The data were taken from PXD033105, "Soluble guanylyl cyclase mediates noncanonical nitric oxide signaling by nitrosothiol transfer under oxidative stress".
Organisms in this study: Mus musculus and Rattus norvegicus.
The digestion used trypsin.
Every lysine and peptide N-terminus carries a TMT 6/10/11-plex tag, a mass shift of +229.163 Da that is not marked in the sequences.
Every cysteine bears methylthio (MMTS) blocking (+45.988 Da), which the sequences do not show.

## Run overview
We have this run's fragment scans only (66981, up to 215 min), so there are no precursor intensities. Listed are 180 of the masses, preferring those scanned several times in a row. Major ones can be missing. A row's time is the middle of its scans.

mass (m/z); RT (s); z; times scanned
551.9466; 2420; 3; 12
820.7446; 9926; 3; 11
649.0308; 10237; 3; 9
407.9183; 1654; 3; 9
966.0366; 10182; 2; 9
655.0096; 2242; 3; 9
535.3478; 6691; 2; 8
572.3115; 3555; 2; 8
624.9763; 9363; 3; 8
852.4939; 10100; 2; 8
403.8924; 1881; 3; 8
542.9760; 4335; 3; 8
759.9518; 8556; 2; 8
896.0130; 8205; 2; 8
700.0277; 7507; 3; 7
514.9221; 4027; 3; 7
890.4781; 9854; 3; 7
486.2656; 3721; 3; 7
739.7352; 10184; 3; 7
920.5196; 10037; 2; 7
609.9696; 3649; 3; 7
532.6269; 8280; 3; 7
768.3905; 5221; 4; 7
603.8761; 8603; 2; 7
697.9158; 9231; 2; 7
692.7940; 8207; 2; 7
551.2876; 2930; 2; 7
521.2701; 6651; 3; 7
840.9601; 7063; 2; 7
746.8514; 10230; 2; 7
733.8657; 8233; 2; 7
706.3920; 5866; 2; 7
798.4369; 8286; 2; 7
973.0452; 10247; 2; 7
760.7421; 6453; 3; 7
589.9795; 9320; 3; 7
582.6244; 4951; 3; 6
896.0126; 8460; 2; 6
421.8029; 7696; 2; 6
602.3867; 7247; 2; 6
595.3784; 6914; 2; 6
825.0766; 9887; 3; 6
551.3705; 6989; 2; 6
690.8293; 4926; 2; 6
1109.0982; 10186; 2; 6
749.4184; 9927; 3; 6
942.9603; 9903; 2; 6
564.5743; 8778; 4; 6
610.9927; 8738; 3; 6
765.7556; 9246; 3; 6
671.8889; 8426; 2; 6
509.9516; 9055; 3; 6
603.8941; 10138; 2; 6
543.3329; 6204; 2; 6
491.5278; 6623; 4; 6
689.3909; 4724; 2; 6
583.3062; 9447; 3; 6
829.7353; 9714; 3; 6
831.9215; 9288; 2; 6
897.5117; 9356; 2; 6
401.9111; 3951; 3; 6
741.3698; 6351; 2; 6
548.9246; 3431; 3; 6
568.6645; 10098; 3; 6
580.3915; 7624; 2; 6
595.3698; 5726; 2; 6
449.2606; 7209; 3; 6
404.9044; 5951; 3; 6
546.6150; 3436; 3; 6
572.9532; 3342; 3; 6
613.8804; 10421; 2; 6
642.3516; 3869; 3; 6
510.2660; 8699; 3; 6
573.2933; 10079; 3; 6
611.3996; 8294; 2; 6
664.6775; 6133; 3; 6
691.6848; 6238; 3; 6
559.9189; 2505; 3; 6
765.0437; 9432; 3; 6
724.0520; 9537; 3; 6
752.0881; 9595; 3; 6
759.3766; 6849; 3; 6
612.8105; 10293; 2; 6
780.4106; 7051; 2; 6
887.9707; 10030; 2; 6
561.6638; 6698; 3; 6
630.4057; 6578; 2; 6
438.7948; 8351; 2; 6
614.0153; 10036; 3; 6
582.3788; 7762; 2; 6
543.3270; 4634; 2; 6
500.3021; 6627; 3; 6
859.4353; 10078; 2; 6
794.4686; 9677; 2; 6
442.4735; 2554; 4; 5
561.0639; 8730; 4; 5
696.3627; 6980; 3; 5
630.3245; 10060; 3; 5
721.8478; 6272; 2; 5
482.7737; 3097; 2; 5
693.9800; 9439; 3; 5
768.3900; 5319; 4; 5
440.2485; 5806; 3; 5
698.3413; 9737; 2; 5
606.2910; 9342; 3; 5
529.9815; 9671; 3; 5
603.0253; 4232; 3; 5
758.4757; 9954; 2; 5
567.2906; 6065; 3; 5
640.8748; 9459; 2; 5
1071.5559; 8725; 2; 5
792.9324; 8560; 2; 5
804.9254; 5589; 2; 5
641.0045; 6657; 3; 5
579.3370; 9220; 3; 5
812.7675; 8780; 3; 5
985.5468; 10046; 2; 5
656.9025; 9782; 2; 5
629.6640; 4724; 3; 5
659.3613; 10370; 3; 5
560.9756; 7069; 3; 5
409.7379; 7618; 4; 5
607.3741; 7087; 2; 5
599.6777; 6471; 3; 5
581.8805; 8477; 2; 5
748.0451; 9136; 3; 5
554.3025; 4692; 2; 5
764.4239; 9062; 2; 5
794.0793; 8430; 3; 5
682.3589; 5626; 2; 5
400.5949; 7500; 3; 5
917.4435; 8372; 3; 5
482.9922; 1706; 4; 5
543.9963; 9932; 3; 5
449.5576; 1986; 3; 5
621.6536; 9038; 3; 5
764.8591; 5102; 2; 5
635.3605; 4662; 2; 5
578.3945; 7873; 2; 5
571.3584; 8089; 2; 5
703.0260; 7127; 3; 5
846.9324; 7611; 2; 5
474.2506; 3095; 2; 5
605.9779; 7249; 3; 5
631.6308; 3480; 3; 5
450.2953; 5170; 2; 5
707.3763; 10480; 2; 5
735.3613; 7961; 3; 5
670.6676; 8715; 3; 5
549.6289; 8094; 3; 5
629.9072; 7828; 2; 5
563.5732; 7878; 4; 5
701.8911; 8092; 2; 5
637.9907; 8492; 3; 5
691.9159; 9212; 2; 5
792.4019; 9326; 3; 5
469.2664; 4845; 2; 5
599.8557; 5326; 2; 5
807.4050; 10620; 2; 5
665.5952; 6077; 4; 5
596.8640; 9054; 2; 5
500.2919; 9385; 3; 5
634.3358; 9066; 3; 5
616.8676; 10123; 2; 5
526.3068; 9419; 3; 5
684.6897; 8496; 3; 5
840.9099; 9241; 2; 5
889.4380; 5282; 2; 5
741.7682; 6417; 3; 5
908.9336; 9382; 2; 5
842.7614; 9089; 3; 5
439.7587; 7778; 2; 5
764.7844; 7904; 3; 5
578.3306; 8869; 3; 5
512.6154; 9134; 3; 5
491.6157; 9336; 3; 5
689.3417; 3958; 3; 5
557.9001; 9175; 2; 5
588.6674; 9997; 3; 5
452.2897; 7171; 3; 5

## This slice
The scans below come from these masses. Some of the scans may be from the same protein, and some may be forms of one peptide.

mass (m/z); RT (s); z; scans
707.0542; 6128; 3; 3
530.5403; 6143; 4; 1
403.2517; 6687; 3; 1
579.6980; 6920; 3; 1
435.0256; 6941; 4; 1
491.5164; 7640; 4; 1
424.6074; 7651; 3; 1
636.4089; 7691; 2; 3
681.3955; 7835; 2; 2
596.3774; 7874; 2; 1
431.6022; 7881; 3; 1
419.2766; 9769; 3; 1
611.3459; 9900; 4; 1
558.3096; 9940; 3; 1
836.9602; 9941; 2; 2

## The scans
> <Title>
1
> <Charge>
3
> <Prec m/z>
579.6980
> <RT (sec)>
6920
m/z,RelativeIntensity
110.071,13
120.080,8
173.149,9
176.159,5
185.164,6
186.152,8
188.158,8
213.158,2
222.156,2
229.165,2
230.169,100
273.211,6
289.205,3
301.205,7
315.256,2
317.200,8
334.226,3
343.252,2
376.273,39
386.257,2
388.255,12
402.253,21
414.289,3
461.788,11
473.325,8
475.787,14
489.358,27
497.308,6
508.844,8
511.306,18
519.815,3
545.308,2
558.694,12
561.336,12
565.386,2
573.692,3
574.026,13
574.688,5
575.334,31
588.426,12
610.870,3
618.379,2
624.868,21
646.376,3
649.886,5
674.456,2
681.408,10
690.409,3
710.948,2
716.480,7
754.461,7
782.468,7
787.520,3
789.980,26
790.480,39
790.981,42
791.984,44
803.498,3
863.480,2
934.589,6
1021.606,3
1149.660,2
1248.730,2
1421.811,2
What each peak is: 376.27 [y1]; 489.36 [y2]; 588.43 [y3]; 716.48 [y4]; 787.52 [y5]; 934.59 [y6]; 710.95 [y8++]; 317.20 [b1]; 674.46 [b2]; 803.50 [b3]; 402.25 [b3++]; 475.79 [b4++]; 1021.61 [b5]; 511.31 [b5++]; 1149.66 [b6]; 575.33 [b6++]; 1248.73 [b7]; 624.87 [b7++]; 681.41 [b8++]; 289.21 [a1]; 573.69 [parent-H2O+++]; 574.03 [parent-NH3+++]; 120.08 [immonium F]; 230.17 [intact tag]
Candidate peptides:
1) SKEFAQVIK - high, 99%
Source protein: Fumarate hydratase, mitochondrial (Fh, P14408, Rattus norvegicus)

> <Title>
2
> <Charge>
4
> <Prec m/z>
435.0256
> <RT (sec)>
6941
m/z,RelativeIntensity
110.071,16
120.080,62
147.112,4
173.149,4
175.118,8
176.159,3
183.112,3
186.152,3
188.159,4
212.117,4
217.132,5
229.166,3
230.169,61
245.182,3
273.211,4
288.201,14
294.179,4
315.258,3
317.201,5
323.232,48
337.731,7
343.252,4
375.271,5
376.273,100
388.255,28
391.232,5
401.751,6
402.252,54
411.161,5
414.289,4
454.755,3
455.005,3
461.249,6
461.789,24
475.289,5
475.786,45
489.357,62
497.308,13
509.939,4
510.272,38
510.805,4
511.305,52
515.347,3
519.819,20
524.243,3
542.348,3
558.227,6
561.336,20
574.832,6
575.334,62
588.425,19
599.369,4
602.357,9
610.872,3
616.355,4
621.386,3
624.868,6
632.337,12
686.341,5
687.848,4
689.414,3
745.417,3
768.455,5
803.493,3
The same neutral mass as scan 1, at another charge and at about the same time. Recurring here: scan 1's b3++, b4++, b5++, b6++, b7++, y1, y2 and y3.
What each peak is: 376.27 [y1]; 489.36 [y2]; 245.18 [y2++]; 588.43 [y3]; 317.20 [b1]; 337.73 [b2++]; 803.49 [b3]; 402.25 [b3++]; 475.79 [b4++]; 511.31 [b5++]; 575.33 [b6++]; 624.87 [b7++]; 616.36 [b7-NH3++]; 120.08 [immonium F]; 230.17 [intact tag]
Candidate peptides:
1) SKEFAQVIK - high, 99%
Source protein: Fumarate hydratase, mitochondrial (Fh, P14408, Rattus norvegicus)

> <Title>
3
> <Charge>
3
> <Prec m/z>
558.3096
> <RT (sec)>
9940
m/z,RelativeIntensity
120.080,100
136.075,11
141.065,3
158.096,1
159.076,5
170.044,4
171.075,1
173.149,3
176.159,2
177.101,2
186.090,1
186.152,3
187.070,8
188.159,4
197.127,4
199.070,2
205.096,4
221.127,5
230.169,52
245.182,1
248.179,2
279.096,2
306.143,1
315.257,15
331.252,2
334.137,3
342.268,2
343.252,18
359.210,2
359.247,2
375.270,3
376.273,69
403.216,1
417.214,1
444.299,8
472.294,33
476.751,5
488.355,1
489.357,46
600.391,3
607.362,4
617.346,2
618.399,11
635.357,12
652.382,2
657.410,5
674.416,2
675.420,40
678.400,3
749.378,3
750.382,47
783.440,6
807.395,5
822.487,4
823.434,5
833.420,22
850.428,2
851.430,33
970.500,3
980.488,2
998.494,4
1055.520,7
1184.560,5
What each peak is: 376.27 [y1]; 489.36 [y2]; 245.18 [y2++]; 618.40 [y3]; 675.42 [y4]; 822.49 [y5]; 343.25 [b1]; 472.29 [b2]; 635.36 [b3]; 750.38 [b4]; 851.43 [b5]; 998.49 [b6]; 1055.52 [b7]; 1184.56 [b8]; 359.25 [y1-NH3]; 600.39 [y3-H2O]; 657.41 [y4-H2O]; 617.35 [b3-H2O]; 833.42 [b5-H2O]; 980.49 [b6-H2O]; 315.26 [a1]; 444.30 [a2]; 607.36 [a3]; 823.43 [a5]; 970.50 [a6]; 159.08 [GE-CO internal]; 177.10 [FG-CO internal]; 187.07 [GE internal]; 205.10 [FG internal]; 279.10 [YD internal]; 306.14 [TFG internal]; 334.14 [FGE internal]; 120.08 [immonium F]; 136.08 [immonium Y]; 230.17 [intact tag]
Candidate peptides:
1) IEYDTFGELK - high, 99%
Source protein: Fumarate hydratase, mitochondrial (Fh, P14408, Rattus norvegicus)

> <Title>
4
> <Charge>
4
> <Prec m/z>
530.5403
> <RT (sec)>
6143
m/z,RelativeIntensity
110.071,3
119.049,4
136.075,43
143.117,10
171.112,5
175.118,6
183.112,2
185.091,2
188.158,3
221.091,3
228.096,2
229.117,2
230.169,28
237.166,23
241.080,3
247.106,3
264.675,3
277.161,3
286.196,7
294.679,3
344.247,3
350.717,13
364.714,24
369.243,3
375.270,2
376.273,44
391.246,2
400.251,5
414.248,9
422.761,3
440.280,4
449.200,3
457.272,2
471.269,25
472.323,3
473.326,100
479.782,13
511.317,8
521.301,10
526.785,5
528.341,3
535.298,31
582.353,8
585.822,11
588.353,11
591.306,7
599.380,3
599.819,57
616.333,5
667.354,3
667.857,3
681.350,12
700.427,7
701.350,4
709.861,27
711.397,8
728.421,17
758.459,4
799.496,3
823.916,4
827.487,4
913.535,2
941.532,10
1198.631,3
What each peak is: 376.27 [y1]; 473.33 [y2]; 237.17 [y2++]; 588.35 [y3]; 294.68 [y3++]; 758.46 [y5]; 528.34 [b3]; 264.68 [b3++]; 599.38 [b4]; 728.42 [b5]; 364.71 [b5++]; 827.49 [b6]; 414.25 [b6++]; 941.53 [b7]; 471.27 [b7++]; 535.30 [b8++]; 1198.63 [b9]; 599.82 [b9++]; 681.35 [b10++]; 709.86 [b11++]; 823.92 [b13++]; 440.28 [b2-NH3]; 511.32 [b3-NH3]; 582.35 [b4-NH3]; 711.40 [b5-NH3]; 526.79 [b8-NH3++]; 591.31 [b9-NH3++]; 701.35 [b11-NH3++]; 700.43 [a5]; 799.50 [a6]; 913.54 [a7]; 143.12 [GL-CO internal]; 171.11 [GL internal]; 221.09 [YG internal]; 229.12 [EV internal]; 449.20 [YGLD internal]; 136.08 [immonium Y]; 230.17 [intact tag]
Candidate peptides:
1) RAAAEVNQEYGLDPK - high, 99%
Source protein: Fumarate hydratase, mitochondrial (Fh, P14408, Rattus norvegicus)

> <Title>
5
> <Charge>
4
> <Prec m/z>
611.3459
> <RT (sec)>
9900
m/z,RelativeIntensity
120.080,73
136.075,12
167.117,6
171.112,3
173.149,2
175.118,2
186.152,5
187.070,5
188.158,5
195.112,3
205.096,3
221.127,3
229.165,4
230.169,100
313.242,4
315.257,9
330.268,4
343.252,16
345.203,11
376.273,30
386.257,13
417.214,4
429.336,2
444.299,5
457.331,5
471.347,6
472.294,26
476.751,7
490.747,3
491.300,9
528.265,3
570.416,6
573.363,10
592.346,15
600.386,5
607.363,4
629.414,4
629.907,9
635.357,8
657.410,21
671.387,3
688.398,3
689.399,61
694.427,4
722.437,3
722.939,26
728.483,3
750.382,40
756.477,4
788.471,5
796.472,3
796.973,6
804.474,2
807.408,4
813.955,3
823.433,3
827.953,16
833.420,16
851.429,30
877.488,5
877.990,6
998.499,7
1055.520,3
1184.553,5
Relative to scan 3, this peptide measures about 769.45 Da heavier. Recurring here: scan 3's b2, b3, b4, b5, b6, b7, b8 and y1. Shifted by that mass, divided by the ion's charge: scan 3's y2++ to 629.91 (y7++ here).
What each peak is: 376.27 [y1]; 491.30 [y2]; 592.35 [y3]; 689.40 [y4]; 345.20 [y4++]; 788.47 [y5]; 573.36 [y6++]; 629.91 [y7++]; 694.43 [y8++]; 722.94 [y9++]; 796.47 [y10++]; 343.25 [b1]; 472.29 [b2]; 635.36 [b3]; 750.38 [b4]; 851.43 [b5]; 998.50 [b6]; 1055.52 [b7]; 1184.55 [b8]; 827.95 [b10++]; 877.49 [b11++]; 671.39 [y4-H2O]; 833.42 [b5-H2O]; 315.26 [a1]; 444.30 [a2]; 607.36 [a3]; 823.43 [a5]; 187.07 [GE internal]; 205.10 [FG internal]; 429.34 [KV-CO internal]; 457.33 [KV internal]; 471.35 [LK internal]; 570.42 [LKV internal]; 600.39 [ELK internal]; 657.41 [GELK internal]; 120.08 [immonium F]; 136.08 [immonium Y]; 230.17 [intact tag]; 796.97 [y10++ isotope]; 877.99 [b11++ isotope]
Candidate peptides:
1) IEYDTFGELKVPTDK - high, 99%
Source protein: Fumarate hydratase, mitochondrial (Fh, P14408, Rattus norvegicus)

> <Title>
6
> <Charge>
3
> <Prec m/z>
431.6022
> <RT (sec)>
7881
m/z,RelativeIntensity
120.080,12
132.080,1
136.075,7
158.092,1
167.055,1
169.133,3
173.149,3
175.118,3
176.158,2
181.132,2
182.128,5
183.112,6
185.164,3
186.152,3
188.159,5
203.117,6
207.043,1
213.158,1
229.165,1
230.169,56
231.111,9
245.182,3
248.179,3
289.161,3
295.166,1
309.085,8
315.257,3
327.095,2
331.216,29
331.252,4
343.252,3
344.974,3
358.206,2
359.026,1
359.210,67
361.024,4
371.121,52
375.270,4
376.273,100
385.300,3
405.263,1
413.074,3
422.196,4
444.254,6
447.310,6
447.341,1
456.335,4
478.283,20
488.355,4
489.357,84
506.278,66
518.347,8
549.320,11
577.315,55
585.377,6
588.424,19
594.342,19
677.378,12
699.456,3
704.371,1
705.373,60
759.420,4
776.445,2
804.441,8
Relative to scan 1, this peptide measures about 444.29 Da lighter. Shared peaks include that scan's y1, y2 and y3. Shifted by that mass: scan 1's b3 to 359.21 (b1 here), b5 to 577.32 (b3 here), b6 to 705.37 (b4 here), b7 to 804.44 (b5 here).
What each peak is: 376.27 [y1]; 489.36 [y2]; 245.18 [y2++]; 588.42 [y3]; 359.21 [b1]; 506.28 [b2]; 577.32 [b3]; 705.37 [b4]; 804.44 [b5]; 699.46 [y4-NH3]; 331.22 [a1]; 478.28 [a2]; 549.32 [a3]; 677.38 [a4]; 776.45 [a5]; 185.16 [VI-CO internal]; 213.16 [VI internal]; 120.08 [immonium F]; 230.17 [intact tag]
Candidate peptides:
1) EFAQVIK - high, 98%
Source protein: Fumarate hydratase, mitochondrial (Fh, P14408, Rattus norvegicus)

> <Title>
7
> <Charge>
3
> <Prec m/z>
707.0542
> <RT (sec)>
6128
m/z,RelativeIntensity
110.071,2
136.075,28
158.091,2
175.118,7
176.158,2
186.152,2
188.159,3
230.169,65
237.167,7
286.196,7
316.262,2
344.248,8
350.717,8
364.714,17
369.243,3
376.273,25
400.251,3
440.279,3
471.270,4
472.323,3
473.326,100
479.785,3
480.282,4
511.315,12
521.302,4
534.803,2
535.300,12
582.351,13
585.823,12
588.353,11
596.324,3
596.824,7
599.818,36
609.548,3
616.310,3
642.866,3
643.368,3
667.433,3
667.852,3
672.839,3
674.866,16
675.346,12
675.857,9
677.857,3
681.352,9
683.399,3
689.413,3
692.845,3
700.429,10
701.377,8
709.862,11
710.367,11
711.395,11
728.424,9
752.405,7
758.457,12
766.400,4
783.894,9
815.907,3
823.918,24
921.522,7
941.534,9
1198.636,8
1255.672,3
The same neutral mass as scan 4, at another charge and at about the same time. Shared peaks include scan 4's b10++, b11++, b13++, y1, y2, y2++, y3 and y5.
What each peak is: 376.27 [y1]; 473.33 [y2]; 237.17 [y2++]; 588.35 [y3]; 758.46 [y5]; 921.52 [y6]; 728.42 [b5]; 364.71 [b5++]; 941.53 [b7]; 471.27 [b7++]; 535.30 [b8++]; 1198.64 [b9]; 599.82 [b9++]; 681.35 [b10++]; 709.86 [b11++]; 766.40 [b12++]; 823.92 [b13++]; 440.28 [b2-NH3]; 511.32 [b3-NH3]; 582.35 [b4-NH3]; 711.40 [b5-NH3]; 672.84 [b10-NH3++]; 700.43 [a5]; 701.38 [parent-NH3+++]; 136.08 [immonium Y]; 230.17 [intact tag]; 710.37 [b11++ isotope]
Candidate peptides:
1) RAAAEVNQEYGLDPK - high, 99%
Source protein: Fumarate hydratase, mitochondrial (Fh, P14408, Rattus norvegicus)

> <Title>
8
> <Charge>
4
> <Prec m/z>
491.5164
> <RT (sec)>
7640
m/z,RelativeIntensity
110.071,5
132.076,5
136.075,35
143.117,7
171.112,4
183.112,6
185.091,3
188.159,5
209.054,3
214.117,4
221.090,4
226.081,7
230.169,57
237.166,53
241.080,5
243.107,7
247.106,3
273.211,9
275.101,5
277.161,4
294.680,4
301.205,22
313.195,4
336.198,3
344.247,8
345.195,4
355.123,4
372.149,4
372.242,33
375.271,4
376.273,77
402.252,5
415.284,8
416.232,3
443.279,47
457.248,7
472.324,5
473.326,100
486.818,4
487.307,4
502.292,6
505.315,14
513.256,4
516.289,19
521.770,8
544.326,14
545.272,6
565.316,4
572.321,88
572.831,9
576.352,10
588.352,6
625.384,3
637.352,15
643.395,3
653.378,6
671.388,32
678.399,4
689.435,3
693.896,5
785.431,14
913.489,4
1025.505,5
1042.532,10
Against scan 4, the neutral mass is about 156.10 Da lighter. The peaks in common include scan 4's y1, y2, y2++, y3 and y3++. Moved by the same mass: scan 4's b3 to 372.24 (b2 here), b4 to 443.28 (b3 here), b5 to 572.32 (b4 here), b6 to 671.39 (b5 here), b7 to 785.43 (b6 here).
What each peak is: 376.27 [y1]; 473.33 [y2]; 237.17 [y2++]; 588.35 [y3]; 294.68 [y3++]; 301.21 [b1]; 372.24 [b2]; 443.28 [b3]; 572.32 [b4]; 671.39 [b5]; 785.43 [b6]; 913.49 [b7]; 1042.53 [b8]; 653.38 [b5-H2O]; 1025.51 [b8-NH3]; 273.21 [a1]; 344.25 [a2]; 415.28 [a3]; 544.33 [a4]; 643.40 [a5]; 143.12 [GL-CO internal]; 171.11 [GL internal]; 214.12 [VN internal]; 221.09 [YG internal]; 243.11 [NQ internal]; 372.15 [NQE internal]; 136.08 [immonium Y]; 230.17 [intact tag]
Candidate peptides:
1) AAAEVNQEYGLDPK - high, 99%
Source protein: Fumarate hydratase, mitochondrial (Fh, P14408, Rattus norvegicus)

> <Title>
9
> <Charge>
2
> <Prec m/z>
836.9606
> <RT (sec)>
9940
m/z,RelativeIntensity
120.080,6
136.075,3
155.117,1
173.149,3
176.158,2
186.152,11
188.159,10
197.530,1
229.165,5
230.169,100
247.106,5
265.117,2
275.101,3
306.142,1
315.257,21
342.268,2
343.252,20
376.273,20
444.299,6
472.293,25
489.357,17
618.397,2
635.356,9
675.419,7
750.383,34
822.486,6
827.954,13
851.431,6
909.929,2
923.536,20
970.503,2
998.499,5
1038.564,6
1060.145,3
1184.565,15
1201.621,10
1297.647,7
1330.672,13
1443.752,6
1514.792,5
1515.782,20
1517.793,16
Same neutral mass as scan 3, at another charge and at about the same time. The peaks in common include scan 3's b5, b6, b8, y1, y2, y3, y4 and y5.
What each peak is: 376.27 [y1]; 489.36 [y2]; 618.40 [y3]; 675.42 [y4]; 822.49 [y5]; 923.54 [y6]; 1038.56 [y7]; 1201.62 [y8]; 1330.67 [y9]; 343.25 [b1]; 472.29 [b2]; 635.36 [b3]; 750.38 [b4]; 851.43 [b5]; 998.50 [b6]; 1184.57 [b8]; 1297.65 [b9]; 315.26 [a1]; 444.30 [a2]; 970.50 [a6]; 827.95 [parent-H2O++]; 306.14 [TFG internal]; 120.08 [immonium F]; 136.08 [immonium Y]; 230.17 [intact tag]
Candidate peptides:
1) IEYDTFGELK - high, 99%
Source protein: Fumarate hydratase, mitochondrial (Fh, P14408, Rattus norvegicus)

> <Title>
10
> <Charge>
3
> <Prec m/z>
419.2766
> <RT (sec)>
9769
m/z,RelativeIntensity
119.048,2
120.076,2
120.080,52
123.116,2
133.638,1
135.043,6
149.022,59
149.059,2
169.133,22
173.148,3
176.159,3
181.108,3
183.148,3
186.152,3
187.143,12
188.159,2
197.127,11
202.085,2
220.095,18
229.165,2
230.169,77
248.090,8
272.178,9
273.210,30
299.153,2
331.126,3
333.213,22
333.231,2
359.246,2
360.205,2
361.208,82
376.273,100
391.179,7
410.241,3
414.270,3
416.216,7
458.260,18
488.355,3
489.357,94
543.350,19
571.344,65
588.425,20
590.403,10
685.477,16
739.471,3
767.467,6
What each peak is: 376.27 [y1]; 489.36 [y2]; 588.43 [y3]; 685.48 [y4]; 229.17 [y4+++]; 361.21 [b1]; 458.26 [b2]; 571.34 [b3]; 767.47 [b5]; 359.25 [y1-NH3]; 333.21 [a1]; 543.35 [a3]; 739.47 [a5]; 169.13 [PV-CO internal]; 197.13 [PV internal]; 230.17 [intact tag]
Candidate peptides:
1) MPIPVIK - high, 99%
Source protein: Fumarate hydratase, mitochondrial (Fh, P14408, Rattus norvegicus)

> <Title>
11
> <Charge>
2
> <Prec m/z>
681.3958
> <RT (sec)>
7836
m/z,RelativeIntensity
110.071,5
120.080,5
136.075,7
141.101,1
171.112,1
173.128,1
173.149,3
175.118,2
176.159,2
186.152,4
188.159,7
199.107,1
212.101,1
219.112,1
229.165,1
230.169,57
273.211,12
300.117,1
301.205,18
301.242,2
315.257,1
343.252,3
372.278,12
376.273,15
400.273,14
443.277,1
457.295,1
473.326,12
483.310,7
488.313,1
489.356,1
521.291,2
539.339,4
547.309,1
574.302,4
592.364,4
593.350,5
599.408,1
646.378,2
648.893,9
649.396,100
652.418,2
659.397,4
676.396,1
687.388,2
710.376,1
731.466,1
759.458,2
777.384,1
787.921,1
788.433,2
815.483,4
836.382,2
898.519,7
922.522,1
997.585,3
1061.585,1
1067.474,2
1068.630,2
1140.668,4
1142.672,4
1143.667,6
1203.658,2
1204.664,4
What each peak is: 376.27 [y1]; 539.34 [y2]; 652.42 [y3]; 815.48 [y4]; 1061.59 [y6]; 301.21 [b1]; 400.27 [b2]; 547.31 [b3]; 710.38 [b4]; 898.52 [y5-CH4SO]; 997.59 [y6-CH4SO]; 483.31 [b3-CH4SO]; 759.46 [b5-CH4SO]; 922.52 [b6-CH4SO]; 273.21 [a1]; 372.28 [a2]; 649.40 [parent-CH4SO++]; 136.08 [immonium Y]; 230.17 [intact tag]
Candidate peptides:
1) AVM[Oxidation]YLYK - high, 99%
Source protein: Protein IWS1 homolog (Iws1, Q3SWT4, Rattus norvegicus)

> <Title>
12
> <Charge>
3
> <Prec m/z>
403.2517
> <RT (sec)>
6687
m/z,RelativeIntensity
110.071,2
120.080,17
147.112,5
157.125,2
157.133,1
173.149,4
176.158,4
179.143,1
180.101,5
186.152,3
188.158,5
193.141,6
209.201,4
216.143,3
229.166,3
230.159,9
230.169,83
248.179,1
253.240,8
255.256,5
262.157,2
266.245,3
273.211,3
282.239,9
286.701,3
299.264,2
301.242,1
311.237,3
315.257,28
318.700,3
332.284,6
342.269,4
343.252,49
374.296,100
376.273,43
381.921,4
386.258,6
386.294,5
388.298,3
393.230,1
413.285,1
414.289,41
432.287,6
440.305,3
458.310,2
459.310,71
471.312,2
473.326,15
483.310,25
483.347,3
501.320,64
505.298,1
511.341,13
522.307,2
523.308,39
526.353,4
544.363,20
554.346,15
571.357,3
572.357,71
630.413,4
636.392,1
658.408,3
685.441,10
What each peak is: 376.27 [y1]; 523.31 [y2]; 262.16 [y2++]; 636.39 [y3]; 318.70 [y3++]; 343.25 [b1]; 414.29 [b2]; 501.32 [b3]; 572.36 [b4]; 685.44 [b5]; 459.31 [y2-CH4SO]; 505.30 [y2-H2O]; 230.16 [y2-CH4SO++]; 286.70 [y3-CH4SO++]; 483.31 [b3-H2O]; 554.35 [b4-H2O]; 315.26 [a1]; 386.29 [a2]; 473.33 [a3]; 544.36 [a4]; 381.92 [parent-CH4SO+++]; 230.17 [intact tag]
Candidate peptides:
1) IASAIM[Oxidation]K - high, 99%
Source protein: Fumarate hydratase, mitochondrial (Fh, P14408, Rattus norvegicus)

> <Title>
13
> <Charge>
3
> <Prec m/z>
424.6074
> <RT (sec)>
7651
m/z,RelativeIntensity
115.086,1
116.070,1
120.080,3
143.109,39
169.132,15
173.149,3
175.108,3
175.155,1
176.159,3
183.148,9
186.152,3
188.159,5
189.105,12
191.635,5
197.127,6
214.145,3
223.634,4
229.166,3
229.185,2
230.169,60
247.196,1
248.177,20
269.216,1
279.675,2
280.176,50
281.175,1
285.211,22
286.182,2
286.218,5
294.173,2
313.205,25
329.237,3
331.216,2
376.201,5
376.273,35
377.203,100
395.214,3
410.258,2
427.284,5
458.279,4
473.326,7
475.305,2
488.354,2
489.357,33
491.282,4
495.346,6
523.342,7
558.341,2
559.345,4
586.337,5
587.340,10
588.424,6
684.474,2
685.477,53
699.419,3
Compared with scan 10, the neutral mass is about 15.99 Da heavier. The peaks in common include that scan's y1, y2, y3, y4 and y4+++. Shifted by that mass: scan 10's b1 to 377.20, b3 to 587.34.
What each peak is: 376.27 [y1]; 489.36 [y2]; 588.42 [y3]; 685.48 [y4]; 229.17 [y4+++]; 377.20 [b1]; 587.34 [b3]; 410.26 [b2-CH4SO]; 523.34 [b3-CH4SO]; 559.35 [a3]; 230.17 [intact tag]
Candidate peptides:
1) M[Oxidation]PIPVIK - high, 99%
Source protein: Fumarate hydratase, mitochondrial (Fh, P14408, Rattus norvegicus)

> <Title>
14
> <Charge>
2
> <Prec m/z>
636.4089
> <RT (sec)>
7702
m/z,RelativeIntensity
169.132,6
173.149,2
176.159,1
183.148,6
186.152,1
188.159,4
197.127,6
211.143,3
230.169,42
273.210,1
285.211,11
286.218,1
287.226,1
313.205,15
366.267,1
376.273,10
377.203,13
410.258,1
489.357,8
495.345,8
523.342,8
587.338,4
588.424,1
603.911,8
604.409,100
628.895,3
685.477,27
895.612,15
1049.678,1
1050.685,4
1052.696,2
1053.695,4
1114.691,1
The same neutral mass as scan 13, in a different charge state. Shared peaks include that scan's b1, b3, y1, y2, y3 and y4.
What each peak is: 376.27 [y1]; 489.36 [y2]; 588.42 [y3]; 685.48 [y4]; 895.61 [y6]; 377.20 [b1]; 587.34 [b3]; 410.26 [b2-CH4SO]; 523.34 [b3-CH4SO]; 604.41 [parent-CH4SO++]; 230.17 [intact tag]
Candidate peptides:
1) M[Oxidation]PIPVIK - high, 99%
Source protein: Fumarate hydratase, mitochondrial (Fh, P14408, Rattus norvegicus)

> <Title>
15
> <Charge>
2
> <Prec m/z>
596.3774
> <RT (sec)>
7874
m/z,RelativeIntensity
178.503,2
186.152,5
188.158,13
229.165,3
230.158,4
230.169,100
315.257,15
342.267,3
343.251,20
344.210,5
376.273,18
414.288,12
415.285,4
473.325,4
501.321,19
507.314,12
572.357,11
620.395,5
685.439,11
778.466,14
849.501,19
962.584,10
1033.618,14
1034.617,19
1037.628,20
Against scan 12, this peptide measures about 15.99 Da lighter. Shared peaks include that scan's b1, b2, b3, b4, b5 and y1. Moved by the same mass: scan 12's y2 to 507.31, y3 to 620.40.
What each peak is: 376.27 [y1]; 507.31 [y2]; 620.40 [y3]; 778.47 [y5]; 849.50 [y6]; 343.25 [b1]; 414.29 [b2]; 501.32 [b3]; 572.36 [b4]; 685.44 [b5]; 315.26 [a1]; 473.33 [a3]; 230.17 [intact tag]
Candidate peptides:
1) IASAIMK - high, 99%
Source protein: Fumarate hydratase, mitochondrial (Fh, P14408, Rattus norvegicus)

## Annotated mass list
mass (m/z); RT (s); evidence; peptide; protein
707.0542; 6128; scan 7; RAAAEVNQEYGLDPK; Fh
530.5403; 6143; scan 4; RAAAEVNQEYGLDPK; Fh
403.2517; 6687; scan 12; IASAIM[Oxidation]K; Fh
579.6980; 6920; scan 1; SKEFAQVIK; Fh
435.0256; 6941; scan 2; SKEFAQVIK; Fh
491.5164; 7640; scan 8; AAAEVNQEYGLDPK; Fh
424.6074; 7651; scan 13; M[Oxidation]PIPVIK; Fh
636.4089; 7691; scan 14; M[Oxidation]PIPVIK; Fh
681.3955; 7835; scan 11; AVM[Oxidation]YLYK; Iws1
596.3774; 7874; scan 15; IASAIMK; Fh
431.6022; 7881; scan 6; EFAQVIK; Fh
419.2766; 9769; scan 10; MPIPVIK; Fh
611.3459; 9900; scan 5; IEYDTFGELKVPTDK; Fh
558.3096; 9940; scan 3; IEYDTFGELK; Fh
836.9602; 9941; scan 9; IEYDTFGELK; Fh

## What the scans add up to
- Scans 1, 2, 3, 4, 5, 6, 7, 8, 9, 10, 12, 13, 14 and 15: 8 peptides of Fumarate hydratase, mitochondrial (Fh, P14408, Rattus norvegicus). These scans cover residues 49-63, 85-91, 98-119 and 219-227 of its 507 residues.